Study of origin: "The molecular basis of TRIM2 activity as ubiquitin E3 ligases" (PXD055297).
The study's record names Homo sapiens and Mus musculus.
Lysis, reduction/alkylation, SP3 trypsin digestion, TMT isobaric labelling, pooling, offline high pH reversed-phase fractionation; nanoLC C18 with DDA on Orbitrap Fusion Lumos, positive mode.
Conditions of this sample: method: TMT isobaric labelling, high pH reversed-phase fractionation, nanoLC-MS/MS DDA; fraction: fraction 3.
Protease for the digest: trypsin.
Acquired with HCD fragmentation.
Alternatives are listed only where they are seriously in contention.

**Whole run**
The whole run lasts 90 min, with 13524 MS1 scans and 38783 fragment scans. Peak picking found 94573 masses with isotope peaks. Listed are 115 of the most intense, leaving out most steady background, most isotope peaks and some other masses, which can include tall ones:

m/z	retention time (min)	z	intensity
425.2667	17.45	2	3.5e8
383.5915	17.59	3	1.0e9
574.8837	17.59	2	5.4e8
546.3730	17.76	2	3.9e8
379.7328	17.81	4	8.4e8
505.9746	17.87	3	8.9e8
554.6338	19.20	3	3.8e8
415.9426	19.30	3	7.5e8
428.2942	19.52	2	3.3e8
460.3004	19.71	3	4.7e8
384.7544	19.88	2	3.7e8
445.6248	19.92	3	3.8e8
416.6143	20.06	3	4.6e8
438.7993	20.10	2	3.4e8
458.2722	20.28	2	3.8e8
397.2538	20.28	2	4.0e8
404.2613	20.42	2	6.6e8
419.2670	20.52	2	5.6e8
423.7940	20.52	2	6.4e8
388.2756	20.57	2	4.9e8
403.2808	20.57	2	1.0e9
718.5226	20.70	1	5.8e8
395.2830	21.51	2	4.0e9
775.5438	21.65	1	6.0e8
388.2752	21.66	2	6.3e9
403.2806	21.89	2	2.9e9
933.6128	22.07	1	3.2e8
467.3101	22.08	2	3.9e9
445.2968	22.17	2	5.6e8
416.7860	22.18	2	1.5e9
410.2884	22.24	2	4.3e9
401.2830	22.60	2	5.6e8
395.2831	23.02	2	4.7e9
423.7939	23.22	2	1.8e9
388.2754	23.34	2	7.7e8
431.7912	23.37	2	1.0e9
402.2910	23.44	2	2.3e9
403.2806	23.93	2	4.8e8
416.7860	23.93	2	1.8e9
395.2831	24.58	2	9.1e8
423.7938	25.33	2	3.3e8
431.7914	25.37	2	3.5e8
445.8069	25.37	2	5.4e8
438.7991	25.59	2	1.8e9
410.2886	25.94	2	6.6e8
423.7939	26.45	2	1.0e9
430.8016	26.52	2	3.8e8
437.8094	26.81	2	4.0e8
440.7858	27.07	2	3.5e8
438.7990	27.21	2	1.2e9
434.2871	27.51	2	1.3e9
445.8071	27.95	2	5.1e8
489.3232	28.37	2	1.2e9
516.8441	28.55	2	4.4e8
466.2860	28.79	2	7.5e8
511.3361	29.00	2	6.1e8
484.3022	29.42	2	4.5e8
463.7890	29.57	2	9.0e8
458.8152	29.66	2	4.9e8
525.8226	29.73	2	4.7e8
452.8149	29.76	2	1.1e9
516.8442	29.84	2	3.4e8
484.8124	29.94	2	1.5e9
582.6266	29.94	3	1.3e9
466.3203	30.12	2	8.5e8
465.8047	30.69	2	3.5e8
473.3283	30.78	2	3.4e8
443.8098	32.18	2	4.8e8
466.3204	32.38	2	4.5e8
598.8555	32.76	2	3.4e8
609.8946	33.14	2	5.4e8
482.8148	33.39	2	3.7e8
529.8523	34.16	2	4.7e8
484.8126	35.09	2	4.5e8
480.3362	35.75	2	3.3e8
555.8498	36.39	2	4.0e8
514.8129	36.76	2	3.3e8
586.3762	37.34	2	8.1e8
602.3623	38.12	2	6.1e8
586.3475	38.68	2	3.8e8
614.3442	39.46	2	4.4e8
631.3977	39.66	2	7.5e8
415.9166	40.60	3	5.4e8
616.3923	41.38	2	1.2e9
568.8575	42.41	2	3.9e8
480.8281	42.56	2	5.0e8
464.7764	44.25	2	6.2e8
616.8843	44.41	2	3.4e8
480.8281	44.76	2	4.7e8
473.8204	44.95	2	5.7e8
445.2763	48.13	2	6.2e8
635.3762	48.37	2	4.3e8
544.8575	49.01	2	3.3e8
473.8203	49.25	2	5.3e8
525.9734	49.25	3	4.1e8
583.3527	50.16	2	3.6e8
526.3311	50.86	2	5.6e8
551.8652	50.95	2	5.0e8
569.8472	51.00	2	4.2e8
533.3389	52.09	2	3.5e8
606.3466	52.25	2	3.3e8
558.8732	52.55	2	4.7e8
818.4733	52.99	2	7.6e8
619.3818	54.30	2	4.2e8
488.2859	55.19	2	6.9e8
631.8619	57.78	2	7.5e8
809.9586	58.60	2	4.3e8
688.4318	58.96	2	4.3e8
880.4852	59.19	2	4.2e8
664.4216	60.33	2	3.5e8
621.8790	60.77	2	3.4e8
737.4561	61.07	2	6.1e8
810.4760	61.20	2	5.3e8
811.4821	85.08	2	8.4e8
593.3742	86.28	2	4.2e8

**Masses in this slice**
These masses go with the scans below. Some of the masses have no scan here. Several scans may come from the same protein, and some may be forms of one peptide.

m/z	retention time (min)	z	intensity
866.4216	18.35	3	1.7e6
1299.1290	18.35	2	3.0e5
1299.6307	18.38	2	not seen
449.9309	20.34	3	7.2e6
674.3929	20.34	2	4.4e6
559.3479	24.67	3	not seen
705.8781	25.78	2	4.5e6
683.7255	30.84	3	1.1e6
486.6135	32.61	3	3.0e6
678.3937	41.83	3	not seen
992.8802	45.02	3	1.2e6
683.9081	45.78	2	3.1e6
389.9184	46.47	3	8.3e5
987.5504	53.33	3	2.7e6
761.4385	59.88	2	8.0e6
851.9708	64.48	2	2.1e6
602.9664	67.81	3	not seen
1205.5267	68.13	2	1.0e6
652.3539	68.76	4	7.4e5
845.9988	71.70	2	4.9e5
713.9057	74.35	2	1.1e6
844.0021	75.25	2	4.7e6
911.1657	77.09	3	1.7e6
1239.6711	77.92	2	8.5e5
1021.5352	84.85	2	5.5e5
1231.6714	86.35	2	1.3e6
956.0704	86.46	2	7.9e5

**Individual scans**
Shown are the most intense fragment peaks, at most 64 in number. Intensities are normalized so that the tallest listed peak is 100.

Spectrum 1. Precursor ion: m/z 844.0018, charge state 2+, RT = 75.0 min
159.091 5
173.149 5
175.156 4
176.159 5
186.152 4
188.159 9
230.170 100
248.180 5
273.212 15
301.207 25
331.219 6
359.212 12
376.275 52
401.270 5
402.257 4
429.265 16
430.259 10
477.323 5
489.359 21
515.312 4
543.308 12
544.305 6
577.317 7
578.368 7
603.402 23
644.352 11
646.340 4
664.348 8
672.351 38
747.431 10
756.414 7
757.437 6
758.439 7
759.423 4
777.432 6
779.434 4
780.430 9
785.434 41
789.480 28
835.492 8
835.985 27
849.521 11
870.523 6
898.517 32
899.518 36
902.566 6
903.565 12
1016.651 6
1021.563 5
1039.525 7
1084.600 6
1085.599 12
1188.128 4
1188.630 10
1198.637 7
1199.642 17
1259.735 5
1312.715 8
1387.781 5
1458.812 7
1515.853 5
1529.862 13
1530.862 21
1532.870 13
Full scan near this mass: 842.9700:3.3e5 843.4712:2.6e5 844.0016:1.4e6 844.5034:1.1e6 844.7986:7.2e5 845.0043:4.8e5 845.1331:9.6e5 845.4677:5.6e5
Assignment: [+229.1629]-AQNELIWNIK[+229.1629] (prob. 99%)
Peaks accounted for:
159.091 5 immonium W
173.149 5 none
175.156 4 none
176.159 5 none
186.152 4 none
188.159 9 none
230.170 100 tag ion
248.180 5 none
273.212 15 a1
301.207 25 b1
331.219 6 none
359.212 12 none
376.275 52 y1
401.270 5 a2
402.257 4 none
429.265 16 b2
430.259 10 none
477.323 5 none
489.359 21 y2
515.312 4 a3
543.308 12 b3
544.305 6 none
577.317 7 none
578.368 7 none
603.402 23 y3
644.352 11 a4
646.340 4 none
664.348 8 none
672.351 38 b4
747.431 10 none
756.414 7 none
757.437 6 a5
758.439 7 none
759.423 4 none
777.432 6 none
779.434 4 none
780.430 9 none
785.434 41 b5
789.480 28 y4
835.492 8 precursor-NH3^2
835.985 27 none
849.521 11 none
870.523 6 a6
898.517 32 b6
899.518 36 b6 M+1
902.566 6 y5
903.565 12 none
1016.651 6 none
1021.563 5 none
1039.525 7 none
1084.600 6 b7
1085.599 12 none
1188.128 4 none
1188.630 10 none
1198.637 7 b8
1199.642 17 none
1259.735 5 none
1312.715 8 none
1387.781 5 none
1458.812 7 none
1515.853 5 none
1529.862 13 none
1530.862 21 none
1532.870 13 none
Probable co-eluting peptide: [+229.1629]-EAFSLFDK[+229.1629]DGDGTITTK[+229.1629]/3 at m/z 844.80, with y2 477.323, b3 577.317, y3 578.368, b4 664.348, b5 777.432, y6 849.521, b7 1039.525

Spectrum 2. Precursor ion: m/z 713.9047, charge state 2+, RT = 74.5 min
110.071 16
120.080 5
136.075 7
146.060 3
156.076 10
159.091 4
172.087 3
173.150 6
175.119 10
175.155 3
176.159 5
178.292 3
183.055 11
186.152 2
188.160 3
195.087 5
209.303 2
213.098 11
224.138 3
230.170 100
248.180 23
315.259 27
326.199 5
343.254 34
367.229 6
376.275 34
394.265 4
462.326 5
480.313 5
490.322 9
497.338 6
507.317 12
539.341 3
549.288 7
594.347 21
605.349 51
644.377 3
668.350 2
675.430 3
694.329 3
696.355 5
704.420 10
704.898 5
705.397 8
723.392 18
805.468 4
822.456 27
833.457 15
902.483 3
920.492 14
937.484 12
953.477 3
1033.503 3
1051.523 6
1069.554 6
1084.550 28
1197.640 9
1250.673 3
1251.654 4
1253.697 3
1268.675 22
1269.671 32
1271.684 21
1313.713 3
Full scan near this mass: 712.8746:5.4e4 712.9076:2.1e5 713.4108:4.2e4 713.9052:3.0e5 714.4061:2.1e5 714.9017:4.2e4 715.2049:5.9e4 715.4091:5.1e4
Assignment: [+229.1629]-IFDVESMK[+229.1629] (prob. 99%)
Peaks accounted for:
110.071 16 none
120.080 5 immonium F
136.075 7 none
146.060 3 none
156.076 10 none
159.091 4 none
172.087 3 none
173.150 6 none
175.119 10 none
175.155 3 none
176.159 5 none
178.292 3 none
183.055 11 none
186.152 2 none
188.160 3 none
195.087 5 none
209.303 2 none
213.098 11 none
224.138 3 none
230.170 100 tag ion
248.180 23 none
315.259 27 a1
326.199 5 none
343.254 34 b1
367.229 6 none
376.275 34 y1
394.265 4 none
462.326 5 a2
480.313 5 none
490.322 9 b2
497.338 6 none
507.317 12 y2
539.341 3 none
549.288 7 none
594.347 21 y3
605.349 51 b3
644.377 3 none
668.350 2 none
675.430 3 none
694.329 3 none
696.355 5 none
704.420 10 b4
704.898 5 precursor-H2O^2
705.397 8 precursor-NH3^2
723.392 18 y4
805.468 4 a5
822.456 27 y5
833.457 15 b5
902.483 3 b6-H2O
920.492 14 b6
937.484 12 y6
953.477 3 none
1033.503 3 none
1051.523 6 b7
1069.554 6 none
1084.550 28 y7
1197.640 9 none
1250.673 3 none
1251.654 4 none
1253.697 3 none
1268.675 22 none
1269.671 32 none
1271.684 21 none
1313.713 3 none

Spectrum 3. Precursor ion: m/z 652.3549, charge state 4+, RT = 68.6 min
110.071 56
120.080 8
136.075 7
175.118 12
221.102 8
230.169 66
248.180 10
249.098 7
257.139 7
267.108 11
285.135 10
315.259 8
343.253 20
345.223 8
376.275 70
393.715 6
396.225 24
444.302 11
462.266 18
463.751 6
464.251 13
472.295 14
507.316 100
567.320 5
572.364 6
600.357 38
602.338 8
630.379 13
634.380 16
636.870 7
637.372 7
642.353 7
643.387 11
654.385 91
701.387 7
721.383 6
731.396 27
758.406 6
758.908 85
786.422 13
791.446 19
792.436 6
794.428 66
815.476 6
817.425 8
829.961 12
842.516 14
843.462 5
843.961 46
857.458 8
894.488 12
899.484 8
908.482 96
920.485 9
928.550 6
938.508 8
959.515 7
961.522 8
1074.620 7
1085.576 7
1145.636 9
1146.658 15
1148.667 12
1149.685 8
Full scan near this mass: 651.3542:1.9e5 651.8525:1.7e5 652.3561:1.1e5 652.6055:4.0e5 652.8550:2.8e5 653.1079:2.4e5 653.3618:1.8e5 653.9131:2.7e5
Assignment: [+229.1629]-LEQMPSK[+229.1629]EDAVEHFMK[+229.1629] (prob. 99%)
Peaks accounted for:
110.071 56 immonium H
120.080 8 immonium F
136.075 7 none
175.118 12 none
221.102 8 none
230.169 66 tag ion
248.180 10 none
249.098 7 int(EH-H2O)
257.139 7 int(HF-CO)
267.108 11 int(EH)
285.135 10 int(HF)
315.259 8 a1
343.253 20 b1
345.223 8 none
376.275 70 y1
393.715 6 none
396.225 24 y4^2
444.302 11 a2
462.266 18 none
463.751 6 none
464.251 13 none
472.295 14 b2
507.316 100 y2
567.320 5 none
572.364 6 a3
600.357 38 b3
602.338 8 int(K[+229.1629]ED)
630.379 13 none
634.380 16 none
636.870 7 b7^2
637.372 7 b7^2 M+1
642.353 7 none
643.387 11 none
654.385 91 y3
701.387 7 b8^2
721.383 6 none
731.396 27 b4
758.406 6 none
758.908 85 b9^2
786.422 13 int(PSK[+229.1629]ED)
791.446 19 y4
792.436 6 none
794.428 66 b10^2
815.476 6 none
817.425 8 none
829.961 12 none
842.516 14 none
843.462 5 none
843.961 46 b11^2
857.458 8 int(PSK[+229.1629]EDA)
894.488 12 none
899.484 8 b12-H2O^2
908.482 96 b12^2
920.485 9 y5
928.550 6 none
938.508 8 y12^2
959.515 7 none
961.522 8 none
1074.620 7 none
1085.576 7 none
1145.636 9 none
1146.658 15 none
1148.667 12 none
1149.685 8 none

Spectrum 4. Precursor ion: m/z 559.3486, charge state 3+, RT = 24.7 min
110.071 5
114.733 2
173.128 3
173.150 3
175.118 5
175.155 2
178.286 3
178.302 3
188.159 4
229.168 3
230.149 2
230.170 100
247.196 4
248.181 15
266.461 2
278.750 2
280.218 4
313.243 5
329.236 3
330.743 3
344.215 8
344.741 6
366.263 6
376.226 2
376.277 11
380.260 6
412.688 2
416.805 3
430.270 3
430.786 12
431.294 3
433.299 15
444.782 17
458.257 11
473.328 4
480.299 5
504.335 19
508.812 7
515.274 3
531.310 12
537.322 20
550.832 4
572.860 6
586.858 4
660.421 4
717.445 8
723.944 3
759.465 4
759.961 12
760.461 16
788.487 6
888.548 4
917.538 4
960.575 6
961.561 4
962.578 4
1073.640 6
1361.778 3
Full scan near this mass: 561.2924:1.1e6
Assignment: [+229.1629]-K[+229.1629]TAEAGGVAGK[+229.1629] (prob. 99%)
Peaks accounted for:
110.071 5 none
114.733 2 none
173.128 3 none
173.150 3 none
175.118 5 none
175.155 2 none
178.286 3 none
178.302 3 none
188.159 4 none
229.168 3 none
230.149 2 none
230.170 100 tag ion
247.196 4 none
248.181 15 none
266.461 2 none
278.750 2 none
280.218 4 none
313.243 5 none
329.236 3 none
330.743 3 none
344.215 8 none
344.741 6 b2^2
366.263 6 none
376.226 2 none
376.277 11 y1
380.260 6 b3^2
412.688 2 none
416.805 3 none
430.270 3 none
430.786 12 none
431.294 3 none
433.299 15 y2
444.782 17 b4^2
458.257 11 none
473.328 4 none
480.299 5 b5^2
504.335 19 y3
508.812 7 b6^2
515.274 3 none
531.310 12 none
537.322 20 b7^2
550.832 4 none
572.860 6 none
586.858 4 b8^2
660.421 4 y5
717.445 8 y6
723.944 3 none
759.465 4 none
759.961 12 none
760.461 16 none
788.487 6 y7
888.548 4 b4
917.538 4 y8
960.575 6 none
961.561 4 none
962.578 4 none
1073.640 6 b7
1361.778 3 none

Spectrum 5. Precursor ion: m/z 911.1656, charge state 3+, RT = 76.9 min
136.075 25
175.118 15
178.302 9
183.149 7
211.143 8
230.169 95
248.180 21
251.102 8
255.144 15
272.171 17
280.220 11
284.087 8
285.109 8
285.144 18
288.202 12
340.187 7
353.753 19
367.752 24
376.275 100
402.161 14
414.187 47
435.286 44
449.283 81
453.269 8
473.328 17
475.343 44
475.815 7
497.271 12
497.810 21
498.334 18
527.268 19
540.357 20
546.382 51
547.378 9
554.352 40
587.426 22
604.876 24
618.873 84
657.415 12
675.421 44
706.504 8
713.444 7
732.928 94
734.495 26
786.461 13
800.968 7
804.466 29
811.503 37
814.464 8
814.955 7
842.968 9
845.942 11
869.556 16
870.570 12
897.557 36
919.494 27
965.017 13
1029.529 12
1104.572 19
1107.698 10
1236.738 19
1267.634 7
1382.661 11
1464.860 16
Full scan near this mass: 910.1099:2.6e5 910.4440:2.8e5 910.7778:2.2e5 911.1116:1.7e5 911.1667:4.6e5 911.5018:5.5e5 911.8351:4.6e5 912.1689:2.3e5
Assignment: [+229.1629]-K[+229.1629]FYPLEIDYGQDEEAVK[+229.1629] (prob. 99%)
Peaks accounted for:
136.075 25 immonium Y
175.118 15 none
178.302 9 none
183.149 7 int(PL-CO)
211.143 8 int(PL)
230.169 95 tag ion
248.180 21 none
251.102 8 none
255.144 15 none
272.171 17 none
280.220 11 none
284.087 8 none
285.109 8 none
285.144 18 none
288.202 12 none
340.187 7 int(PLE)
353.753 19 none
367.752 24 b2^2
376.275 100 y1
402.161 14 none
414.187 47 none
435.286 44 none
449.283 81 b3^2
453.269 8 int(PLEI)
473.328 17 none
475.343 44 y2
475.815 7 none
497.271 12 none
497.810 21 b4^2
498.334 18 none
527.268 19 none
540.357 20 none
546.382 51 y3
547.378 9 none
554.352 40 b5^2
587.426 22 b1
604.876 24 none
618.873 84 b6^2
657.415 12 y4-H2O
675.421 44 y4
706.504 8 a2
713.444 7 none
732.928 94 b8^2
734.495 26 b2
786.461 13 y5-H2O
800.968 7 none
804.466 29 y5
811.503 37 none
814.464 8 b9^2
814.955 7 none
842.968 9 b10^2
845.942 11 none
869.556 16 none
870.570 12 none
897.557 36 b3
919.494 27 y6
965.017 13 none
1029.529 12 none
1104.572 19 y8
1107.698 10 b5
1236.738 19 b6
1267.634 7 y9
1382.661 11 y10
1464.860 16 b8

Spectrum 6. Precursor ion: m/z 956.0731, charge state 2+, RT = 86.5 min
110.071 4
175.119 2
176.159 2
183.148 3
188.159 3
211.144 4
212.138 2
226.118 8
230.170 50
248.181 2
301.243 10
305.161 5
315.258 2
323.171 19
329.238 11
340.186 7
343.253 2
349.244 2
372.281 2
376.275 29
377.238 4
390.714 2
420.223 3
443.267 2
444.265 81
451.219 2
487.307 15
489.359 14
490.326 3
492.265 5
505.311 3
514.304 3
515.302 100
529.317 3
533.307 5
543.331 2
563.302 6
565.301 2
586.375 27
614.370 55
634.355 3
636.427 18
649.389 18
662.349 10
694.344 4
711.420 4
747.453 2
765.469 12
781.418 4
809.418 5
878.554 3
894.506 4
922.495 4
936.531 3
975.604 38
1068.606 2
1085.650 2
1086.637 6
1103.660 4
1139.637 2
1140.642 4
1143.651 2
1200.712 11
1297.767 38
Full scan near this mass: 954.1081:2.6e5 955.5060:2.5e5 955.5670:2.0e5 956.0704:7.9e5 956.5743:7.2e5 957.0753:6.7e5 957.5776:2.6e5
Assignment: [+229.1629]-VDAVPPQPLEFLK[+229.1629] (prob. 99%)
Peaks accounted for:
110.071 4 none
175.119 2 none
176.159 2 none
183.148 3 int(PL-CO)
188.159 3 none
211.144 4 int(PL)
212.138 2 none
226.118 8 int(PQ)
230.170 50 tag ion
248.181 2 none
301.243 10 a1
305.161 5 none
315.258 2 none
323.171 19 int(PPQ)
329.238 11 b1
340.186 7 int(PLE)
343.253 2 none
349.244 2 none
372.281 2 none
376.275 29 y1
377.238 4 none
390.714 2 none
420.223 3 int(PPQP)
443.267 2 none
444.265 81 b2
451.219 2 none
487.307 15 a3
489.359 14 y2
490.326 3 none
492.265 5 none
505.311 3 none
514.304 3 none
515.302 100 b3
529.317 3 none
533.307 5 int(PPQPL)
543.331 2 y7-H2O^2
563.302 6 none
565.301 2 int(PQPLE)
586.375 27 a4
614.370 55 b4
634.355 3 none
636.427 18 y3
649.389 18 y9^2
662.349 10 int(PPQPLE)
694.344 4 none
711.420 4 b5
747.453 2 y4-H2O
765.469 12 y4
781.418 4 none
809.418 5 none
878.554 3 y5
894.506 4 none
922.495 4 none
936.531 3 b7
975.604 38 y6
1068.606 2 none
1085.650 2 y7-H2O
1086.637 6 y7-NH3
1103.660 4 y7
1139.637 2 none
1140.642 4 none
1143.651 2 none
1200.712 11 y8
1297.767 38 y9

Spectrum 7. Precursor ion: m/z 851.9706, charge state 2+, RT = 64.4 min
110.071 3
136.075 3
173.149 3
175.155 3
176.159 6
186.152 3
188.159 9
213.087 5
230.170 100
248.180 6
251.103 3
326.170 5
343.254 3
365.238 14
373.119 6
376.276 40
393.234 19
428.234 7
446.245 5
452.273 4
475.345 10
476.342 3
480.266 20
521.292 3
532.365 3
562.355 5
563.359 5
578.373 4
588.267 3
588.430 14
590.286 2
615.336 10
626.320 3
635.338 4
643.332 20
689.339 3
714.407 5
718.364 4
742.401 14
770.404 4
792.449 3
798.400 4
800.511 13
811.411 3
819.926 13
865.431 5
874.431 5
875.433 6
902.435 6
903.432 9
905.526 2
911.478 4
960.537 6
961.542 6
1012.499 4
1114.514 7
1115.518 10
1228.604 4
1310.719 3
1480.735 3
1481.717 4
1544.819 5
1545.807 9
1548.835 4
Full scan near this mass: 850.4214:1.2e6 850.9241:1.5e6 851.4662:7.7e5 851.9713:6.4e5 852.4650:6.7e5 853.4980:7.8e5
Assignment: [+229.1629]-YQNYIMEGVK[+229.1629] (prob. 90%)
Peaks accounted for:
110.071 3 none
136.075 3 immonium Y
173.149 3 none
175.155 3 none
176.159 6 none
186.152 3 none
188.159 9 none
213.087 5 none
230.170 100 tag ion
248.180 6 none
251.103 3 none
326.170 5 none
343.254 3 none
365.238 14 a1
373.119 6 none
376.276 40 y1
393.234 19 b1
428.234 7 none
446.245 5 none
452.273 4 none
475.345 10 y2
476.342 3 none
480.266 20 none
521.292 3 b2
532.365 3 y3
562.355 5 none
563.359 5 none
578.373 4 none
588.267 3 none
588.430 14 none
590.286 2 none
615.336 10 none
626.320 3 none
635.338 4 b3
643.332 20 none
689.339 3 none
714.407 5 none
718.364 4 none
742.401 14 none
770.404 4 a4
792.449 3 y5
798.400 4 b4
800.511 13 none
811.411 3 none
819.926 13 none
865.431 5 none
874.431 5 none
875.433 6 none
902.435 6 none
903.432 9 none
905.526 2 y6
911.478 4 b5
960.537 6 none
961.542 6 none
1012.499 4 none
1114.514 7 none
1115.518 10 none
1228.604 4 none
1310.719 3 none
1480.735 3 none
1481.717 4 none
1544.819 5 none
1545.807 9 none
1548.835 4 none
Probable co-eluting peptide: [+229.1629]-YSYVC[+57.0215]PDLVK[+229.1629]/2 at m/z 851.47, with b2 480.266, y3 588.430, b3 643.332, b4 742.401, y5 800.511, y6 960.537, b7 1114.514

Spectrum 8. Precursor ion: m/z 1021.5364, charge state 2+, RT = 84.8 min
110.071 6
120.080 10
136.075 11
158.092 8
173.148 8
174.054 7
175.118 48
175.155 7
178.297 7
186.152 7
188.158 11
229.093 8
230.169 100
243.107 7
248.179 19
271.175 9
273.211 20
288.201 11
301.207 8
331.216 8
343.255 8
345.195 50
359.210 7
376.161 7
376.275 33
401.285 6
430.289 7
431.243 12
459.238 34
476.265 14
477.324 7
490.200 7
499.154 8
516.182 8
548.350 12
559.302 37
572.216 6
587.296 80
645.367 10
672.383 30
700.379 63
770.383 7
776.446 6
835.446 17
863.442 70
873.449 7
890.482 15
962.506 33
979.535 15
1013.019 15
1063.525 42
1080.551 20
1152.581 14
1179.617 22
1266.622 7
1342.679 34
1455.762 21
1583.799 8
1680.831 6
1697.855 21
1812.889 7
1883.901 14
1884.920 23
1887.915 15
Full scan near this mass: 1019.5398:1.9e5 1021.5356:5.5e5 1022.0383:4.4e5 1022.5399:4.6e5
Assignment: no confident match

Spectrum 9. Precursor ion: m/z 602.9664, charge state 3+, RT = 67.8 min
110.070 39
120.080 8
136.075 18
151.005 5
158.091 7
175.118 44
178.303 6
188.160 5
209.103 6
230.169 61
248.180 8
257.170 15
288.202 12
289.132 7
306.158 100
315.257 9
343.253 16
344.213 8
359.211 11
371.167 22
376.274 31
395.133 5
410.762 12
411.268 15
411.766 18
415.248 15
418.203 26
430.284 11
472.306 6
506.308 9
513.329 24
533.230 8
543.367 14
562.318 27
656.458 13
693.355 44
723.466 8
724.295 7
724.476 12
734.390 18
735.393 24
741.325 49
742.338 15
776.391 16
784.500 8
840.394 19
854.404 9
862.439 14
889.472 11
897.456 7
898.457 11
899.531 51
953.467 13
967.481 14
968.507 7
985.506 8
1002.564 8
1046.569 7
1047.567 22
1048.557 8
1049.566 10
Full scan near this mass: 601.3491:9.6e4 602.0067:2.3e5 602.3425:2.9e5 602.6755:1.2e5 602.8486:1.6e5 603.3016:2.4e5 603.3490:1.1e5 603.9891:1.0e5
Assignment: [+229.1629]-NAFMM[+15.9949]LIHADQDR (prob. 98%)
Peaks accounted for:
110.070 39 immonium H
120.080 8 immonium F
136.075 18 none
151.005 5 none
158.091 7 y1-NH3
175.118 44 y1
178.303 6 none
188.160 5 none
209.103 6 none
230.169 61 tag ion
248.180 8 none
257.170 15 none
288.202 12 none
289.132 7 none
306.158 100 none
315.257 9 none
343.253 16 none
344.213 8 b1
359.211 11 none
371.167 22 y6^2
376.274 31 none
395.133 5 none
410.762 12 none
411.268 15 none
411.766 18 none
415.248 15 b2
418.203 26 y3
430.284 11 none
472.306 6 none
506.308 9 none
513.329 24 none
533.230 8 y4
543.367 14 none
562.318 27 b3
656.458 13 none
693.355 44 b4
723.466 8 none
724.295 7 y6-NH3
724.476 12 none
734.390 18 none
735.393 24 none
741.325 49 y6
742.338 15 none
776.391 16 b5-CH4SO
784.500 8 none
840.394 19 b5
854.404 9 y7
862.439 14 none
889.472 11 b6-CH4SO
897.456 7 none
898.457 11 none
899.531 51 none
953.467 13 b6
967.481 14 y8
968.507 7 none
985.506 8 none
1002.564 8 b7-CH4SO
1046.569 7 none
1047.567 22 none
1048.557 8 b7-H2O
1049.566 10 b7-H2O M+1

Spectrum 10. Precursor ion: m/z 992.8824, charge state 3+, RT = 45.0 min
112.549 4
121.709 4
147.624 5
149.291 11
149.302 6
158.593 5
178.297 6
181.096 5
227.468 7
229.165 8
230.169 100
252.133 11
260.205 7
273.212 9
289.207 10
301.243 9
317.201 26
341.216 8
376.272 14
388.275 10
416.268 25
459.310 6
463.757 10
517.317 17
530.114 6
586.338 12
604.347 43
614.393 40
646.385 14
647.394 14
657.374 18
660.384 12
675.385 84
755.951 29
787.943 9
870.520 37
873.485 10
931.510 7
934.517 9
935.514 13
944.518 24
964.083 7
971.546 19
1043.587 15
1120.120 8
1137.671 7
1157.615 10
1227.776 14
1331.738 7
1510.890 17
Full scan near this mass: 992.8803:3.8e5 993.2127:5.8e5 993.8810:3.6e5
Assignment: [+229.1629]-SVTSAPTAVNSSAPADK[+229.1629]PLSNM[+15.9949]K[+229.1629] (prob. 95%)
Peaks accounted for:
112.549 4 none
121.709 4 none
147.624 5 none
149.291 11 none
149.302 6 none
158.593 5 none
178.297 6 none
181.096 5 none
227.468 7 none
229.165 8 none
230.169 100 tag ion
252.133 11 none
260.205 7 none
273.212 9 none
289.207 10 a1
301.243 9 none
317.201 26 b1
341.216 8 none
376.272 14 y1
388.275 10 a2
416.268 25 b2
459.310 6 y2-CH4SO
463.757 10 none
517.317 17 b3
530.114 6 none
586.338 12 b4-H2O
604.347 43 b4
614.393 40 y7-CH4SO^2
646.385 14 y7^2
647.394 14 none
657.374 18 b5-H2O
660.384 12 y4-CH4SO
675.385 84 b5
755.951 29 y10-CH4SO^2
787.943 9 y10^2
870.520 37 y6-CH4SO
873.485 10 b7
931.510 7 none
934.517 9 y6
935.514 13 none
944.518 24 b8
964.083 7 none
971.546 19 precursor-CH4SO^3
1043.587 15 b9
1120.120 8 none
1137.671 7 none
1157.615 10 b10
1227.776 14 y7-CH4SO
1331.738 7 none
1510.890 17 y10-CH4SO

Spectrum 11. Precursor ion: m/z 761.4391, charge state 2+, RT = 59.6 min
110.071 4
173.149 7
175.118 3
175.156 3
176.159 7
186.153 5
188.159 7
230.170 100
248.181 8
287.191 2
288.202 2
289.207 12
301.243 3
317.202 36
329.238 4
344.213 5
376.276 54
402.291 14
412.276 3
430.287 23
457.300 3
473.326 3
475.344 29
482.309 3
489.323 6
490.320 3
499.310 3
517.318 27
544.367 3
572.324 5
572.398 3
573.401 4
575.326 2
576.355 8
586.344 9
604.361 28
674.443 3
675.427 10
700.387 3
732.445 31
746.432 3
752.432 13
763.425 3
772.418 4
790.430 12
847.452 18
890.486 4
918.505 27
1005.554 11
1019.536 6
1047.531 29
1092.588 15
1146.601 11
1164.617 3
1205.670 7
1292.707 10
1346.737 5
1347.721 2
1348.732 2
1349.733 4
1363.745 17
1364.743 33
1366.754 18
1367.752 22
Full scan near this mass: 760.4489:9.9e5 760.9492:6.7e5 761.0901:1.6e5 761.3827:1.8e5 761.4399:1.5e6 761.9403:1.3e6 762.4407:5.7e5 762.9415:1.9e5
Assignment: [+229.1629]-SLSSWGAEVK[+229.1629] (prob. 99%)
Peaks accounted for:
110.071 4 none
173.149 7 none
175.118 3 none
175.156 3 none
176.159 7 none
186.153 5 none
188.159 7 none
230.170 100 tag ion
248.181 8 none
287.191 2 none
288.202 2 none
289.207 12 a1
301.243 3 none
317.202 36 b1
329.238 4 none
344.213 5 none
376.276 54 y1
402.291 14 a2
412.276 3 b2-H2O
430.287 23 b2
457.300 3 none
473.326 3 none
475.344 29 y2
482.309 3 none
489.323 6 a3
490.320 3 none
499.310 3 b3-H2O
517.318 27 b3
544.367 3 none
572.324 5 none
572.398 3 none
573.401 4 none
575.326 2 none
576.355 8 none
586.344 9 b4-H2O
604.361 28 none
674.443 3 none
675.427 10 y4
700.387 3 none
732.445 31 y5
746.432 3 none
752.432 13 precursor-H2O^2
763.425 3 none
772.418 4 b5-H2O
790.430 12 b5
847.452 18 b6
890.486 4 none
918.505 27 none
1005.554 11 y7
1019.536 6 a8
1047.531 29 b8
1092.588 15 y8
1146.601 11 b9
1164.617 3 none
1205.670 7 y9
1292.707 10 none
1346.737 5 none
1347.721 2 none
1348.732 2 none
1349.733 4 none
1363.745 17 none
1364.743 33 none
1366.754 18 none
1367.752 22 none

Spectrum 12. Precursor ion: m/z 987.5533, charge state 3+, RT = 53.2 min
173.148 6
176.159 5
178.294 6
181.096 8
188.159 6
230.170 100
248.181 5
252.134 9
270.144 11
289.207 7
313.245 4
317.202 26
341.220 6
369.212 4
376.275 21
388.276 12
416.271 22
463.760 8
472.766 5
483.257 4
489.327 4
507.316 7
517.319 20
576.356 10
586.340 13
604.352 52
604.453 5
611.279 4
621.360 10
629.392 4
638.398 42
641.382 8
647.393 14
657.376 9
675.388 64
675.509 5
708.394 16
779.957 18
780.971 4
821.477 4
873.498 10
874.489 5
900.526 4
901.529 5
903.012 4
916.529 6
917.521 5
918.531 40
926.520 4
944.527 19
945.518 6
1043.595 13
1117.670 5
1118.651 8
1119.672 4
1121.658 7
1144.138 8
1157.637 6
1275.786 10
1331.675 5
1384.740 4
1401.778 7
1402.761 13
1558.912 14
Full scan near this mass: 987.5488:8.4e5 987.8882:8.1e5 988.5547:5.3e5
Relative to scan 10, the neutral mass is about 15.99 Da lighter. Recurring here: scan 10's b3, b4, b5, b7, b8, b9, b10 and y1. Shifted by that mass, divided by the ion's charge: that scan's y6 to 918.531, y7^2 to 638.398, y10^2 to 779.957.
Assignment: [+229.1629]-SVTSAPTAVNSSAPADK[+229.1629]PLSNMK[+229.1629] (prob. 99%)
Peaks accounted for:
173.148 6 none
176.159 5 none
178.294 6 none
181.096 8 none
188.159 6 none
230.170 100 tag ion
248.181 5 none
252.134 9 int(APT-H2O)
270.144 11 int(APT)
289.207 7 a1
313.245 4 none
317.202 26 b1
341.220 6 none
369.212 4 int(PTAV)
376.275 21 y1
388.276 12 a2
416.271 22 b2
463.760 8 none
472.766 5 none
483.257 4 int(PTAVN)
489.327 4 a3
507.316 7 y2
517.319 20 b3
576.356 10 a4
586.340 13 b4-H2O
604.352 52 b4
604.453 5 none
611.279 4 none
621.360 10 y3
629.392 4 y7-H2O^2
638.398 42 y7^2
641.382 8 int(PADK[+229.1629])
647.393 14 a5
657.376 9 b5-H2O
675.388 64 b5
675.509 5 none
708.394 16 y4
779.957 18 y10^2
780.971 4 none
821.477 4 y5
873.498 10 b7
874.489 5 none
900.526 4 y6-H2O
901.529 5 none
903.012 4 none
916.529 6 a8
917.521 5 none
918.531 40 y6
926.520 4 b8-H2O
944.527 19 b8
945.518 6 none
1043.595 13 b9
1117.670 5 none
1118.651 8 none
1119.672 4 none
1121.658 7 none
1144.138 8 none
1157.637 6 b10
1275.786 10 y7
1331.675 5 none
1384.740 4 b13-H2O
1401.778 7 none
1402.761 13 none
1558.912 14 y10

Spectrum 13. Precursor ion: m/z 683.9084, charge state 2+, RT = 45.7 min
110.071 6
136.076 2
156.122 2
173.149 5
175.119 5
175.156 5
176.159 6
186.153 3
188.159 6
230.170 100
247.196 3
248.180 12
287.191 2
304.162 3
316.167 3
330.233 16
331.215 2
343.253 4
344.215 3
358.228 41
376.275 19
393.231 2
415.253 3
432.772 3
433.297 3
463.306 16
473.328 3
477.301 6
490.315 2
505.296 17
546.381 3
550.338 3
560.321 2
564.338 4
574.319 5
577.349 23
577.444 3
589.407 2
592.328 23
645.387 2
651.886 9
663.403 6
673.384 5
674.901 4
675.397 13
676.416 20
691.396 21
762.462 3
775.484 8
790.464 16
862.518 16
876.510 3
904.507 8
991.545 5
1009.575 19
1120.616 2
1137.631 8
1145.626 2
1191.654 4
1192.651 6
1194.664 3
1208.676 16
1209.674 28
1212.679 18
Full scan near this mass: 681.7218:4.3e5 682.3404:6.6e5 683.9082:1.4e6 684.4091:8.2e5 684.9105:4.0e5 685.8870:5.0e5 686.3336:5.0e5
Assignment: [+229.1629]-QFSVVNSK[+229.1629] (prob. 99%)
Peaks accounted for:
110.071 6 none
136.076 2 none
156.122 2 none
173.149 5 none
175.119 5 none
175.156 5 none
176.159 6 none
186.153 3 none
188.159 6 none
230.170 100 tag ion
247.196 3 none
248.180 12 none
287.191 2 none
304.162 3 none
316.167 3 none
330.233 16 a1
331.215 2 none
343.253 4 none
344.215 3 none
358.228 41 b1
376.275 19 y1
393.231 2 none
415.253 3 none
432.772 3 none
433.297 3 none
463.306 16 y2
473.328 3 none
477.301 6 a2
490.315 2 none
505.296 17 b2
546.381 3 none
550.338 3 none
560.321 2 y3-NH3
564.338 4 a3
574.319 5 b3-H2O
577.349 23 y3
577.444 3 none
589.407 2 none
592.328 23 b3
645.387 2 none
651.886 9 none
663.403 6 a4
673.384 5 b4-H2O
674.901 4 precursor-H2O^2
675.397 13 precursor-NH3^2
676.416 20 y4
691.396 21 b4
762.462 3 none
775.484 8 y5
790.464 16 b5
862.518 16 y6
876.510 3 a6
904.507 8 b6
991.545 5 b7
1009.575 19 none
1120.616 2 none
1137.631 8 none
1145.626 2 none
1191.654 4 none
1192.651 6 none
1194.664 3 none
1208.676 16 none
1209.674 28 none
1212.679 18 none

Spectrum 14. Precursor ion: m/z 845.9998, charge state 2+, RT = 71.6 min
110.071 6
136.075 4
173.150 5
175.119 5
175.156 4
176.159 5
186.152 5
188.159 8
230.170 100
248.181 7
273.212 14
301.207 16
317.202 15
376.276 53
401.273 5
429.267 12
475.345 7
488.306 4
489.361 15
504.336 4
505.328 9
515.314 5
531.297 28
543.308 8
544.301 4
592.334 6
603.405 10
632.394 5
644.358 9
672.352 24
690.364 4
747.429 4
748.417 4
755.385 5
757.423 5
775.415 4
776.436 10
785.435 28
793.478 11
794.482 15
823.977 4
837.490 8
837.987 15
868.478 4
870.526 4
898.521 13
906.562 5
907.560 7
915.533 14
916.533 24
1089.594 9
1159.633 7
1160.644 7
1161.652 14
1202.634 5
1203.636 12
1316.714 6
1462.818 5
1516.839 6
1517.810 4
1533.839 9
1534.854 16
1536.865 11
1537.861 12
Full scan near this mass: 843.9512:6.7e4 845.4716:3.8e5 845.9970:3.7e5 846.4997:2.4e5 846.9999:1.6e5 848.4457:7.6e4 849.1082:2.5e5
Compared with scan 1, this peptide measures about 4.00 Da heavier. The peaks in common include that scan's b2, b3, b4, b5, b6, y1, y2 and y3. Moved by the same mass: scan 1's b8 to 1202.634, y4 to 793.478, y5 to 906.562.
Assignment: [+229.1629]-AQNELIW[+3.9949]NIK[+229.1629] (prob. 90%)
Peaks accounted for:
110.071 6 none
136.075 4 none
173.150 5 none
175.119 5 none
175.156 4 none
176.159 5 none
186.152 5 none
188.159 8 none
230.170 100 tag ion
248.181 7 none
273.212 14 a1
301.207 16 b1
317.202 15 none
376.276 53 y1
401.273 5 a2
429.267 12 b2
475.345 7 none
488.306 4 none
489.361 15 y2
504.336 4 none
505.328 9 none
515.314 5 a3
531.297 28 none
543.308 8 b3
544.301 4 none
592.334 6 none
603.405 10 y3
632.394 5 none
644.358 9 a4
672.352 24 b4
690.364 4 none
747.429 4 none
748.417 4 none
755.385 5 none
757.423 5 none
775.415 4 none
776.436 10 none
785.435 28 b5
793.478 11 y4
794.482 15 none
823.977 4 none
837.490 8 precursor-NH3^2
837.987 15 precursor-NH3^2 M+1
868.478 4 none
870.526 4 a6
898.521 13 b6
906.562 5 y5
907.560 7 none
915.533 14 none
916.533 24 none
1089.594 9 none
1159.633 7 none
1160.644 7 none
1161.652 14 none
1202.634 5 b8
1203.636 12 none
1316.714 6 none
1462.818 5 none
1516.839 6 none
1517.810 4 none
1533.839 9 none
1534.854 16 none
1536.865 11 none
1537.861 12 none

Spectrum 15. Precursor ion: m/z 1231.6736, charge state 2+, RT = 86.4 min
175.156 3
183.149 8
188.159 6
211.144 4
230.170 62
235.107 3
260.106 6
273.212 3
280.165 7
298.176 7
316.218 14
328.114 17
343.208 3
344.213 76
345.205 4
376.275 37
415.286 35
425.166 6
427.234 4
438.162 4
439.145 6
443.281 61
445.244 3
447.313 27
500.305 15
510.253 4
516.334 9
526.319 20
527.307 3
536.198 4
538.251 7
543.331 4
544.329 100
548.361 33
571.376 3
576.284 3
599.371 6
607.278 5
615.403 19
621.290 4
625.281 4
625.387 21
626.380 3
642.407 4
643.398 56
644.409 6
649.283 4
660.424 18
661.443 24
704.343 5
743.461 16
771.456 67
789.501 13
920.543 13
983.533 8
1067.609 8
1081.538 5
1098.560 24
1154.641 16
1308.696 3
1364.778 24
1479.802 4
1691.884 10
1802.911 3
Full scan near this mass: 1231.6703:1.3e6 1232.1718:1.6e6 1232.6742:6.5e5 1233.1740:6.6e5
Assignment: [+229.1629]-NVTVQPDDPISFMQLTAK[+229.1629] (prob. 99%)
Peaks accounted for:
175.156 3 none
183.149 8 int(PI-CO)
188.159 6 none
211.144 4 int(PI)
230.170 62 tag ion
235.107 3 int(SF)
260.106 6 int(MQ)
273.212 3 none
280.165 7 int(PIS-H2O)
298.176 7 int(PIS)
316.218 14 a1
328.114 17 int(PDD)
343.208 3 none
344.213 76 b1
345.205 4 none
376.275 37 y1
415.286 35 a2
425.166 6 int(PDDP)
427.234 4 none
438.162 4 none
439.145 6 none
443.281 61 b2
445.244 3 int(PISF)
447.313 27 y2
500.305 15 none
510.253 4 none
516.334 9 a3
526.319 20 b3-H2O
527.307 3 b3-NH3
536.198 4 none
538.251 7 int(PDDPI)
543.331 4 none
544.329 100 b3
548.361 33 y3
571.376 3 none
576.284 3 int(PISFM)
599.371 6 none
607.278 5 none
615.403 19 a4
621.290 4 none
625.281 4 int(PDDPIS)
625.387 21 b4-H2O
626.380 3 none
642.407 4 none
643.398 56 b4
644.409 6 none
649.283 4 none
660.424 18 none
661.443 24 y4
704.343 5 int(PISFMQ)
743.461 16 a5
771.456 67 b5
789.501 13 y5
920.543 13 y6
983.533 8 b7
1067.609 8 y7
1081.538 5 b8-NH3
1098.560 24 b8
1154.641 16 y8
1308.696 3 b10
1364.778 24 y10
1479.802 4 y11
1691.884 10 y13
1802.911 3 y14-NH3

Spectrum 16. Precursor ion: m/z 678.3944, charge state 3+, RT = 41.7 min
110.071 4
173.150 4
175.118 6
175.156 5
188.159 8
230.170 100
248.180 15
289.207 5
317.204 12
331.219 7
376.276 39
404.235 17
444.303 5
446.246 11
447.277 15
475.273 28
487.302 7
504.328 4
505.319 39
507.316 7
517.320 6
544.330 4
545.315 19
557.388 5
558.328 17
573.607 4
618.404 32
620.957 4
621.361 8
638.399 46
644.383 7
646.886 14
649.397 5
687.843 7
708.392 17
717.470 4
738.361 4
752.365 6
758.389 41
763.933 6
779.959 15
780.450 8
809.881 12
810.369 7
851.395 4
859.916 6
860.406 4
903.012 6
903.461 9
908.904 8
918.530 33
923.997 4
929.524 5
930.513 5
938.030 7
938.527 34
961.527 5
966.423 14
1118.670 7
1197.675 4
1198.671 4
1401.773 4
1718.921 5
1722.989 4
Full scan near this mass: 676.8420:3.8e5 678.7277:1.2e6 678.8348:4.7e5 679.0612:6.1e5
Relative to scan 12, this peptide measures about 927.48 Da lighter. Recurring here: scan 12's b1, y1, y2, y3, y4, y6, y7^2 and y10^2.
Assignment: [+229.1629]-SSAPADK[+229.1629]PLSNMK[+229.1629] (prob. 99%)
Peaks accounted for:
110.071 4 none
173.150 4 none
175.118 6 none
175.156 5 none
188.159 8 none
230.170 100 tag ion
248.180 15 none
289.207 5 a1
317.204 12 b1
331.219 7 none
376.276 39 y1
404.235 17 b2
444.303 5 none
446.246 11 none
447.277 15 a3
475.273 28 b3
487.302 7 none
504.328 4 none
505.319 39 none
507.316 7 y2
517.320 6 none
544.330 4 int(ADK[+229.1629])
545.315 19 none
557.388 5 none
558.328 17 b7^2
573.607 4 none
618.404 32 none
620.957 4 none
621.361 8 y3
638.399 46 y7^2
644.383 7 none
646.886 14 none
649.397 5 none
687.843 7 none
708.392 17 y4
717.470 4 none
738.361 4 none
752.365 6 none
758.389 41 b6
763.933 6 b11^2
779.959 15 y10^2
780.450 8 none
809.881 12 none
810.369 7 none
851.395 4 none
859.916 6 none
860.406 4 none
903.012 6 none
903.461 9 none
908.904 8 none
918.530 33 y6
923.997 4 none
929.524 5 none
930.513 5 none
938.030 7 none
938.527 34 none
961.527 5 none
966.423 14 none
1118.670 7 none
1197.675 4 none
1198.671 4 none
1401.773 4 none
1718.921 5 none
1722.989 4 none

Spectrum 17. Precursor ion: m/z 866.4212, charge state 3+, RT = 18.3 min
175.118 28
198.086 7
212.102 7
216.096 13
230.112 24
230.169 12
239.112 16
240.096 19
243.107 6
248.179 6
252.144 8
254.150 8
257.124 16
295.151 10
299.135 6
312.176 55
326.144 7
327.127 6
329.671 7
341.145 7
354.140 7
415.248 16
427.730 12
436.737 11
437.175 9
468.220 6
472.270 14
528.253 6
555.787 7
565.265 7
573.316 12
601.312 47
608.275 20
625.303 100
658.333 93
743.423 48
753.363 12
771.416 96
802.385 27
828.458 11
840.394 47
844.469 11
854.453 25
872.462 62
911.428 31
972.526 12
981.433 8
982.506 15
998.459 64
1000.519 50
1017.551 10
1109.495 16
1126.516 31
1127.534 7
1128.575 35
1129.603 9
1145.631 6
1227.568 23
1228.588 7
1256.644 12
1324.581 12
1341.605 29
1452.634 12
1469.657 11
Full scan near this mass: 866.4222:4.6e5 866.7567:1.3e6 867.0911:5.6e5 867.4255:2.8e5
Assignment: [+229.1629]-GQGEGLTQQQNTQSASQPSEHR (prob. 99%)
Peaks accounted for:
175.118 28 y1
198.086 7 int(NT-H2O)
212.102 7 int(TQ-H2O)
216.096 13 int(NT)
230.112 24 int(TQ)
230.169 12 tag ion
239.112 16 none
240.096 19 none
243.107 6 int(QN)
248.179 6 none
252.144 8 none
254.150 8 none
257.124 16 int(QQ)
295.151 10 y2-NH3
299.135 6 none
312.176 55 y2
326.144 7 none
327.127 6 none
329.671 7 none
341.145 7 none
354.140 7 int(SEH)
415.248 16 b2
427.730 12 none
436.737 11 none
437.175 9 none
468.220 6 none
472.270 14 b3
528.253 6 y4
555.787 7 none
565.265 7 none
573.316 12 a4
601.312 47 b4
608.275 20 y5-NH3
625.303 100 y5
658.333 93 b5
743.423 48 a6
753.363 12 y6
771.416 96 b6
802.385 27 none
828.458 11 none
840.394 47 y7
844.469 11 a7
854.453 25 b7-H2O
872.462 62 b7
911.428 31 y8
972.526 12 a8
981.433 8 y9-NH3
982.506 15 b8-H2O
998.459 64 y9
1000.519 50 b8
1017.551 10 none
1109.495 16 y10-NH3
1126.516 31 y10
1127.534 7 none
1128.575 35 b9
1129.603 9 none
1145.631 6 none
1227.568 23 y11
1228.588 7 none
1256.644 12 b10
1324.581 12 y12-NH3
1341.605 29 y12
1452.634 12 y13-NH3
1469.657 11 y13

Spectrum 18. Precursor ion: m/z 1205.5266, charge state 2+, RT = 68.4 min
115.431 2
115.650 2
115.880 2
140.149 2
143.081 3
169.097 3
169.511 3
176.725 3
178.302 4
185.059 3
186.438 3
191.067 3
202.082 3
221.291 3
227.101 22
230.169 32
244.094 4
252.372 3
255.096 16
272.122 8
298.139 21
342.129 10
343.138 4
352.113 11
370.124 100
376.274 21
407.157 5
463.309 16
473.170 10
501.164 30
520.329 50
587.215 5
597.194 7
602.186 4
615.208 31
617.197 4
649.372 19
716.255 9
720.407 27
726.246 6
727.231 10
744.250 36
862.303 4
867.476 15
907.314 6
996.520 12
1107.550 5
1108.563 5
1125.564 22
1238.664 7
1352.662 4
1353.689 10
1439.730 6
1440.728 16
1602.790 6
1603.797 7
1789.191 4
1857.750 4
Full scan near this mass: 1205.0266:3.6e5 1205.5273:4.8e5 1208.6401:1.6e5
Assignment: [+42.0106]-MEDM[+15.9949]NEYSNIEEFAEGSK[+229.1629] (prob. 55%) / [+42.0106]-M[+15.9949]EDMNEYSNIEEFAEGSK[+229.1629] (prob. 30%)
Peaks accounted for (first sequence):
115.431 2 none
115.650 2 none
115.880 2 none
140.149 2 none
143.081 3 none
169.097 3 none
169.511 3 none
176.725 3 none
178.302 4 none
185.059 3 none
186.438 3 none
191.067 3 none
202.082 3 none
221.291 3 none
227.101 22 none
230.169 32 tag ion
244.094 4 none
252.372 3 none
255.096 16 none
272.122 8 none
298.139 21 none
342.129 10 none
343.138 4 none
352.113 11 none
370.124 100 none
376.274 21 y1
407.157 5 int(NEY)
463.309 16 y2
473.170 10 none
501.164 30 b4-CH4SO
520.329 50 y3
587.215 5 none
597.194 7 none
602.186 4 none
615.208 31 b5-CH4SO
617.197 4 none
649.372 19 y4
716.255 9 none
720.407 27 y5
726.246 6 none
727.231 10 none
744.250 36 b6-CH4SO
862.303 4 none
867.476 15 y6
907.314 6 b7-CH4SO
996.520 12 y7
1107.550 5 y8-H2O
1108.563 5 none
1125.564 22 y8
1238.664 7 none
1352.662 4 none
1353.689 10 none
1439.730 6 y11
1440.728 16 none
1602.790 6 y12
1603.797 7 y12 M+1
1789.191 4 none
1857.750 4 none

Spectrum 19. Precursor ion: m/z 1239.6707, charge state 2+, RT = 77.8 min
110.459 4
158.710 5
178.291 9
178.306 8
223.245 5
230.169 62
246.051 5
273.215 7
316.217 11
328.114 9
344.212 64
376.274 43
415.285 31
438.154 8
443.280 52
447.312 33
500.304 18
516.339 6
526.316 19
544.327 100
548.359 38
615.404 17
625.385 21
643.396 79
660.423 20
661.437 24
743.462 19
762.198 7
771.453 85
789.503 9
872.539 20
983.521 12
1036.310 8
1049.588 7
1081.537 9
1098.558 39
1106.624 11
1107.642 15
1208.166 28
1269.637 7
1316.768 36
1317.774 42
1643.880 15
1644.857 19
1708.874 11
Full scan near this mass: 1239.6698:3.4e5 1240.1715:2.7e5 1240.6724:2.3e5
Relative to scan 15, the neutral mass is about 15.99 Da heavier. Recurring here: scan 15's b4, b5, b8, y1, y2, y3, y4 and y5.
Assignment: [+229.1629]-NVTVQPDDPISFM[+15.9949]QLTAK[+229.1629] (prob. 99%)
Peaks accounted for:
110.459 4 none
158.710 5 none
178.291 9 none
178.306 8 none
223.245 5 none
230.169 62 tag ion
246.051 5 none
273.215 7 none
316.217 11 a1
328.114 9 int(PDD)
344.212 64 b1
376.274 43 y1
415.285 31 a2
438.154 8 none
443.280 52 b2
447.312 33 y2
500.304 18 none
516.339 6 none
526.316 19 b3-H2O
544.327 100 b3
548.359 38 y3
615.404 17 a4
625.385 21 b4-H2O
643.396 79 b4
660.423 20 none
661.437 24 y4
743.462 19 a5
762.198 7 none
771.453 85 b5
789.503 9 y5
872.539 20 y6-CH4SO
983.521 12 none
1036.310 8 none
1049.588 7 none
1081.537 9 b8-NH3
1098.558 39 b8
1106.624 11 none
1107.642 15 none
1208.166 28 none
1269.637 7 none
1316.768 36 y10-CH4SO
1317.774 42 y10-CH4SO M+1
1643.880 15 y13-CH4SO
1644.857 19 none
1708.874 11 none

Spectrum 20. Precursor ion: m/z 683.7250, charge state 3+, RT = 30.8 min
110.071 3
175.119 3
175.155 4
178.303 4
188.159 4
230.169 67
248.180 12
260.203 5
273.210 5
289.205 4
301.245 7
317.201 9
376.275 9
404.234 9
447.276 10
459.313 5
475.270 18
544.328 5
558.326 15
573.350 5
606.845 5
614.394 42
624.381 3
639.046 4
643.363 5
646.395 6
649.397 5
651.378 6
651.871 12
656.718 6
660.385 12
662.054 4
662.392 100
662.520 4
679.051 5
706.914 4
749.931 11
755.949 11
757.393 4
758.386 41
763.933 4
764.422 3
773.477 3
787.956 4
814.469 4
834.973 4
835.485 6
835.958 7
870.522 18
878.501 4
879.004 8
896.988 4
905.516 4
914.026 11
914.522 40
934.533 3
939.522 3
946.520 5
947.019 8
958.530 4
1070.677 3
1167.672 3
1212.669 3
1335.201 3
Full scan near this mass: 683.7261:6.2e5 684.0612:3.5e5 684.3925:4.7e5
Relative to scan 16, this peptide measures about 15.99 Da heavier. Shared peaks include that scan's b1, b2, b3, b6, b7^2, b11^2 and y1. Moved by the same mass, divided by the ion's charge: that scan's y6 to 934.533, y7^2 to 646.395, y10^2 to 787.956.
Assignment: [+229.1629]-SSAPADK[+229.1629]PLSNM[+15.9949]K[+229.1629] (prob. 99%)
Peaks accounted for:
110.071 3 none
175.119 3 none
175.155 4 none
178.303 4 none
188.159 4 none
230.169 67 tag ion
248.180 12 none
260.203 5 none
273.210 5 none
289.205 4 a1
301.245 7 none
317.201 9 b1
376.275 9 y1
404.234 9 b2
447.276 10 a3
459.313 5 y2-CH4SO
475.270 18 b3
544.328 5 int(ADK[+229.1629])
558.326 15 b7^2
573.350 5 none
606.845 5 b8^2
614.394 42 y7-CH4SO^2
624.381 3 none
639.046 4 none
643.363 5 b5
646.395 6 y7^2
649.397 5 none
651.378 6 none
651.871 12 none
656.718 6 none
660.385 12 y4-CH4SO
662.054 4 none
662.392 100 precursor-CH4SO^3
662.520 4 none
679.051 5 none
706.914 4 b10^2
749.931 11 none
755.949 11 y10-CH4SO^2
757.393 4 none
758.386 41 b6
763.933 4 b11^2
764.422 3 none
773.477 3 y5-CH4SO
787.956 4 y10^2
814.469 4 y11-H2O^2
834.973 4 none
835.485 6 none
835.958 7 none
870.522 18 y6-CH4SO
878.501 4 none
879.004 8 none
896.988 4 none
905.516 4 none
914.026 11 none
914.522 40 none
934.533 3 y6
939.522 3 none
946.520 5 none
947.019 8 none
958.530 4 none
1070.677 3 none
1167.672 3 none
1212.669 3 none
1335.201 3 none

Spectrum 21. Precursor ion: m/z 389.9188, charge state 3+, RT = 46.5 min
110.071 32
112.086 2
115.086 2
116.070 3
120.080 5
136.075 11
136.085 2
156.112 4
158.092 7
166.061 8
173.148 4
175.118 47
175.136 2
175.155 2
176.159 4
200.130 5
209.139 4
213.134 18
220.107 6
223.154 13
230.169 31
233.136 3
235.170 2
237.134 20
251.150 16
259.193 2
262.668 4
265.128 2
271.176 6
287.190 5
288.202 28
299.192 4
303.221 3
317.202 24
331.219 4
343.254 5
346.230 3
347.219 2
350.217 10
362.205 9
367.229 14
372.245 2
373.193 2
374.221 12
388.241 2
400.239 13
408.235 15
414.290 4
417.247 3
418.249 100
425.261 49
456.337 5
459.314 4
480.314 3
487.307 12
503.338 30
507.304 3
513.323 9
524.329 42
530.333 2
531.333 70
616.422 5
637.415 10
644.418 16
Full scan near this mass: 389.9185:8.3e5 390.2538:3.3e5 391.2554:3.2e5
Assignment: [+229.1629]-STLIVHLR (prob. 99%)
Peaks accounted for:
110.071 32 immonium H
112.086 2 immonium R-NH3
115.086 2 none
116.070 3 none
120.080 5 none
136.075 11 none
136.085 2 none
156.112 4 none
158.092 7 y1-NH3
166.061 8 none
173.148 4 none
175.118 47 y1
175.136 2 none
175.155 2 none
176.159 4 none
200.130 5 none
209.139 4 int(VH-CO)
213.134 18 y3^2
220.107 6 none
223.154 13 int(HL-CO)
230.169 31 tag ion
233.136 3 none
235.170 2 none
237.134 20 int(VH)
251.150 16 int(HL)
259.193 2 none
262.668 4 y4^2
265.128 2 none
271.176 6 y2-NH3
287.190 5 none
288.202 28 y2
299.192 4 none
303.221 3 none
317.202 24 b1
331.219 4 none
343.254 5 none
346.230 3 none
347.219 2 none
350.217 10 int(IVH)
362.205 9 none
367.229 14 none
372.245 2 none
373.193 2 none
374.221 12 none
388.241 2 none
400.239 13 b2-H2O
408.235 15 y3-NH3
414.290 4 none
417.247 3 none
418.249 100 b2
425.261 49 y3
456.337 5 none
459.314 4 none
480.314 3 none
487.307 12 none
503.338 30 a3
507.304 3 y4-NH3
513.323 9 b3-H2O
524.329 42 y4
530.333 2 none
531.333 70 b3
616.422 5 a4
637.415 10 y5
644.418 16 b4

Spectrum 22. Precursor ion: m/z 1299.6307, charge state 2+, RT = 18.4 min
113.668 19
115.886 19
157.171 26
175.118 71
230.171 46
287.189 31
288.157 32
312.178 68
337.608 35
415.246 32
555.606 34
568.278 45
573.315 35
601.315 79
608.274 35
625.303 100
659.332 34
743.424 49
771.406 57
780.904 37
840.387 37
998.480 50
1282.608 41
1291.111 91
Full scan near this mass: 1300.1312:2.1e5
Assignment: [+229.1629]-GQGEGLTQQQNTQSASQPSEHR with an M+1 precursor (prob. 90%)
Peaks accounted for:
113.668 19 none
115.886 19 none
157.171 26 none
175.118 71 y1
230.171 46 tag ion
287.189 31 b1
288.157 32 none
312.178 68 y2
337.608 35 none
415.246 32 b2
555.606 34 none
568.278 45 none
573.315 35 a4
601.315 79 b4
608.274 35 y5-NH3
625.303 100 y5
659.332 34 none
743.424 49 a6
771.406 57 b6
780.904 37 none
840.387 37 y7
998.480 50 y9
1282.608 41 none
1291.111 91 none

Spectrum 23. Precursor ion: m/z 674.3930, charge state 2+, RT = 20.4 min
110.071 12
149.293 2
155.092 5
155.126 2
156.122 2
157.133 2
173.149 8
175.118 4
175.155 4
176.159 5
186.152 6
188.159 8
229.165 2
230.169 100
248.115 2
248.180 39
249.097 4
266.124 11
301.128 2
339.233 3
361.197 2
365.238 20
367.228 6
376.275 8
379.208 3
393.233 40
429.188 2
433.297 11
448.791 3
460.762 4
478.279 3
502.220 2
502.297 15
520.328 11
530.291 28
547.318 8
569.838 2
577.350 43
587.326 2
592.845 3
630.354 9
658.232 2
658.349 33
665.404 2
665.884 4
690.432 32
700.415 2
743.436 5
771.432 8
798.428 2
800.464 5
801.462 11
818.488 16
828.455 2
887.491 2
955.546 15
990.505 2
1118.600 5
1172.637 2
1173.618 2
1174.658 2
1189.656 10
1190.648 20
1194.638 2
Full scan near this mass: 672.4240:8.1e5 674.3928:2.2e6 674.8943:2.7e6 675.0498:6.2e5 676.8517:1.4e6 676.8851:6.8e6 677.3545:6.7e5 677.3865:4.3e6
Assignment: [+229.1629]-YHQIGSGK[+229.1629] (prob. 99%)
Peaks accounted for:
110.071 12 immonium H
149.293 2 none
155.092 5 none
155.126 2 none
156.122 2 none
157.133 2 none
173.149 8 none
175.118 4 none
175.155 4 none
176.159 5 none
186.152 6 none
188.159 8 none
229.165 2 none
230.169 100 tag ion
248.115 2 none
248.180 39 none
249.097 4 none
266.124 11 int(HQ)
301.128 2 none
339.233 3 none
361.197 2 none
365.238 20 a1
367.228 6 none
376.275 8 y1
379.208 3 int(HQI)
393.233 40 b1
429.188 2 none
433.297 11 y2
448.791 3 none
460.762 4 none
478.279 3 y7^2
502.220 2 none
502.297 15 a2
520.328 11 y3
530.291 28 b2
547.318 8 none
569.838 2 none
577.350 43 y4
587.326 2 none
592.845 3 none
630.354 9 a3
658.232 2 none
658.349 33 b3
665.404 2 none
665.884 4 precursor-NH3^2
690.432 32 y5
700.415 2 none
743.436 5 a4
771.432 8 b4
798.428 2 none
800.464 5 a5
801.462 11 y6-NH3
818.488 16 y6
828.455 2 b5
887.491 2 none
955.546 15 y7
990.505 2 none
1118.600 5 none
1172.637 2 none
1173.618 2 none
1174.658 2 none
1189.656 10 none
1190.648 20 none
1194.638 2 none

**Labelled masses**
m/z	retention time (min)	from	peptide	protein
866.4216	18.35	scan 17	[+229.1629]-GQGEGLTQQQNTQSASQPSEHR	Zfp334
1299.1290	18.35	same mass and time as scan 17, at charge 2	[+229.1629]-GQGEGLTQQQNTQSASQPSEHR	Zfp334
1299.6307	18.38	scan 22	[+229.1629]-GQGEGLTQQQNTQSASQPSEHR with an M+1 precursor	Zfp334
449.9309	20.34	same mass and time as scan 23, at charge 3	[+229.1629]-YHQIGSGK[+229.1629]	Hnrnpdl
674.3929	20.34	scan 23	[+229.1629]-YHQIGSGK[+229.1629]	Hnrnpdl
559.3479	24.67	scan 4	[+229.1629]-K[+229.1629]TAEAGGVAGK[+229.1629]	Parp1
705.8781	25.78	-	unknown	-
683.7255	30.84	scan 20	[+229.1629]-SSAPADK[+229.1629]PLSNM[+15.9949]K[+229.1629]	Parp1
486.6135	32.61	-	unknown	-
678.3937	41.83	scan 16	[+229.1629]-SSAPADK[+229.1629]PLSNMK[+229.1629]	Parp1
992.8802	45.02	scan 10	[+229.1629]-SVTSAPTAVNSSAPADK[+229.1629]PLSNM[+15.9949]K[+229.1629]	Parp1
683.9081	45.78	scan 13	[+229.1629]-QFSVVNSK[+229.1629]	Zfp334
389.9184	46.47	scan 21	[+229.1629]-STLIVHLR	Zfp334
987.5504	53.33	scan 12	[+229.1629]-SVTSAPTAVNSSAPADK[+229.1629]PLSNMK[+229.1629]	Parp1
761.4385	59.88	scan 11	[+229.1629]-SLSSWGAEVK[+229.1629]	Parp1
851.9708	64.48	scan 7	[+229.1629]-YQNYIMEGVK[+229.1629]	Rnf114
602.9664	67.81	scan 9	[+229.1629]-NAFMM[+15.9949]LIHADQDR	Copb1
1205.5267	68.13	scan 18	[+42.0106]-MEDM[+15.9949]NEYSNIEEFAEGSK[+229.1629] (site uncertain)	Hnrnpdl
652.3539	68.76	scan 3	[+229.1629]-LEQMPSK[+229.1629]EDAVEHFMK[+229.1629]	Parp1
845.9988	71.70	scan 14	[+229.1629]-AQNELIW[+3.9949]NIK[+229.1629]	Parp1
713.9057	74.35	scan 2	[+229.1629]-IFDVESMK[+229.1629]	Parp1
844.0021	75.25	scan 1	[+229.1629]-AQNELIWNIK[+229.1629]	Parp1
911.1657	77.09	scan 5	[+229.1629]-K[+229.1629]FYPLEIDYGQDEEAVK[+229.1629]	Parp1
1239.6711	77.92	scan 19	[+229.1629]-NVTVQPDDPISFM[+15.9949]QLTAK[+229.1629]	Copb1
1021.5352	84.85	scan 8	unknown	-
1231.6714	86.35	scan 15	[+229.1629]-NVTVQPDDPISFMQLTAK[+229.1629]	Copb1
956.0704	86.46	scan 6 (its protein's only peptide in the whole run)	[+229.1629]-VDAVPPQPLEFLK[+229.1629]	Flywch1 (rests on one peptide)

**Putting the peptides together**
- Scans 1, 2, 3, 4, 5, 10, 11, 12, 14, 16 and 20: 8 peptides of Poly [ADP-ribose] polymerase (Parp1, Q921K2). These scans cover residues 87-97, 241-250, 373-395, 478-487, 601-616, 637-653 and 676-683 of its 1014 residues.
- Scans 9, 15 and 19: 2 peptides of Coatomer subunit beta (Copb1, Q9JIF7). These scans cover residues 192-204 and 662-679 of its 953 residues.
- Scans 13, 17, 21 and 22: 3 peptides of Zinc finger protein 334 (Zfp334, A2A4U6). These scans cover residues 97-104, 194-215 and 249-256 of its 679 residues.
- Scans 18 and 23: 2 peptides of Heterogeneous nuclear ribonucleoprotein D-like (Hnrnpdl, Q9Z130). These scans cover residues 1-18 and 176-183 of its 301 residues.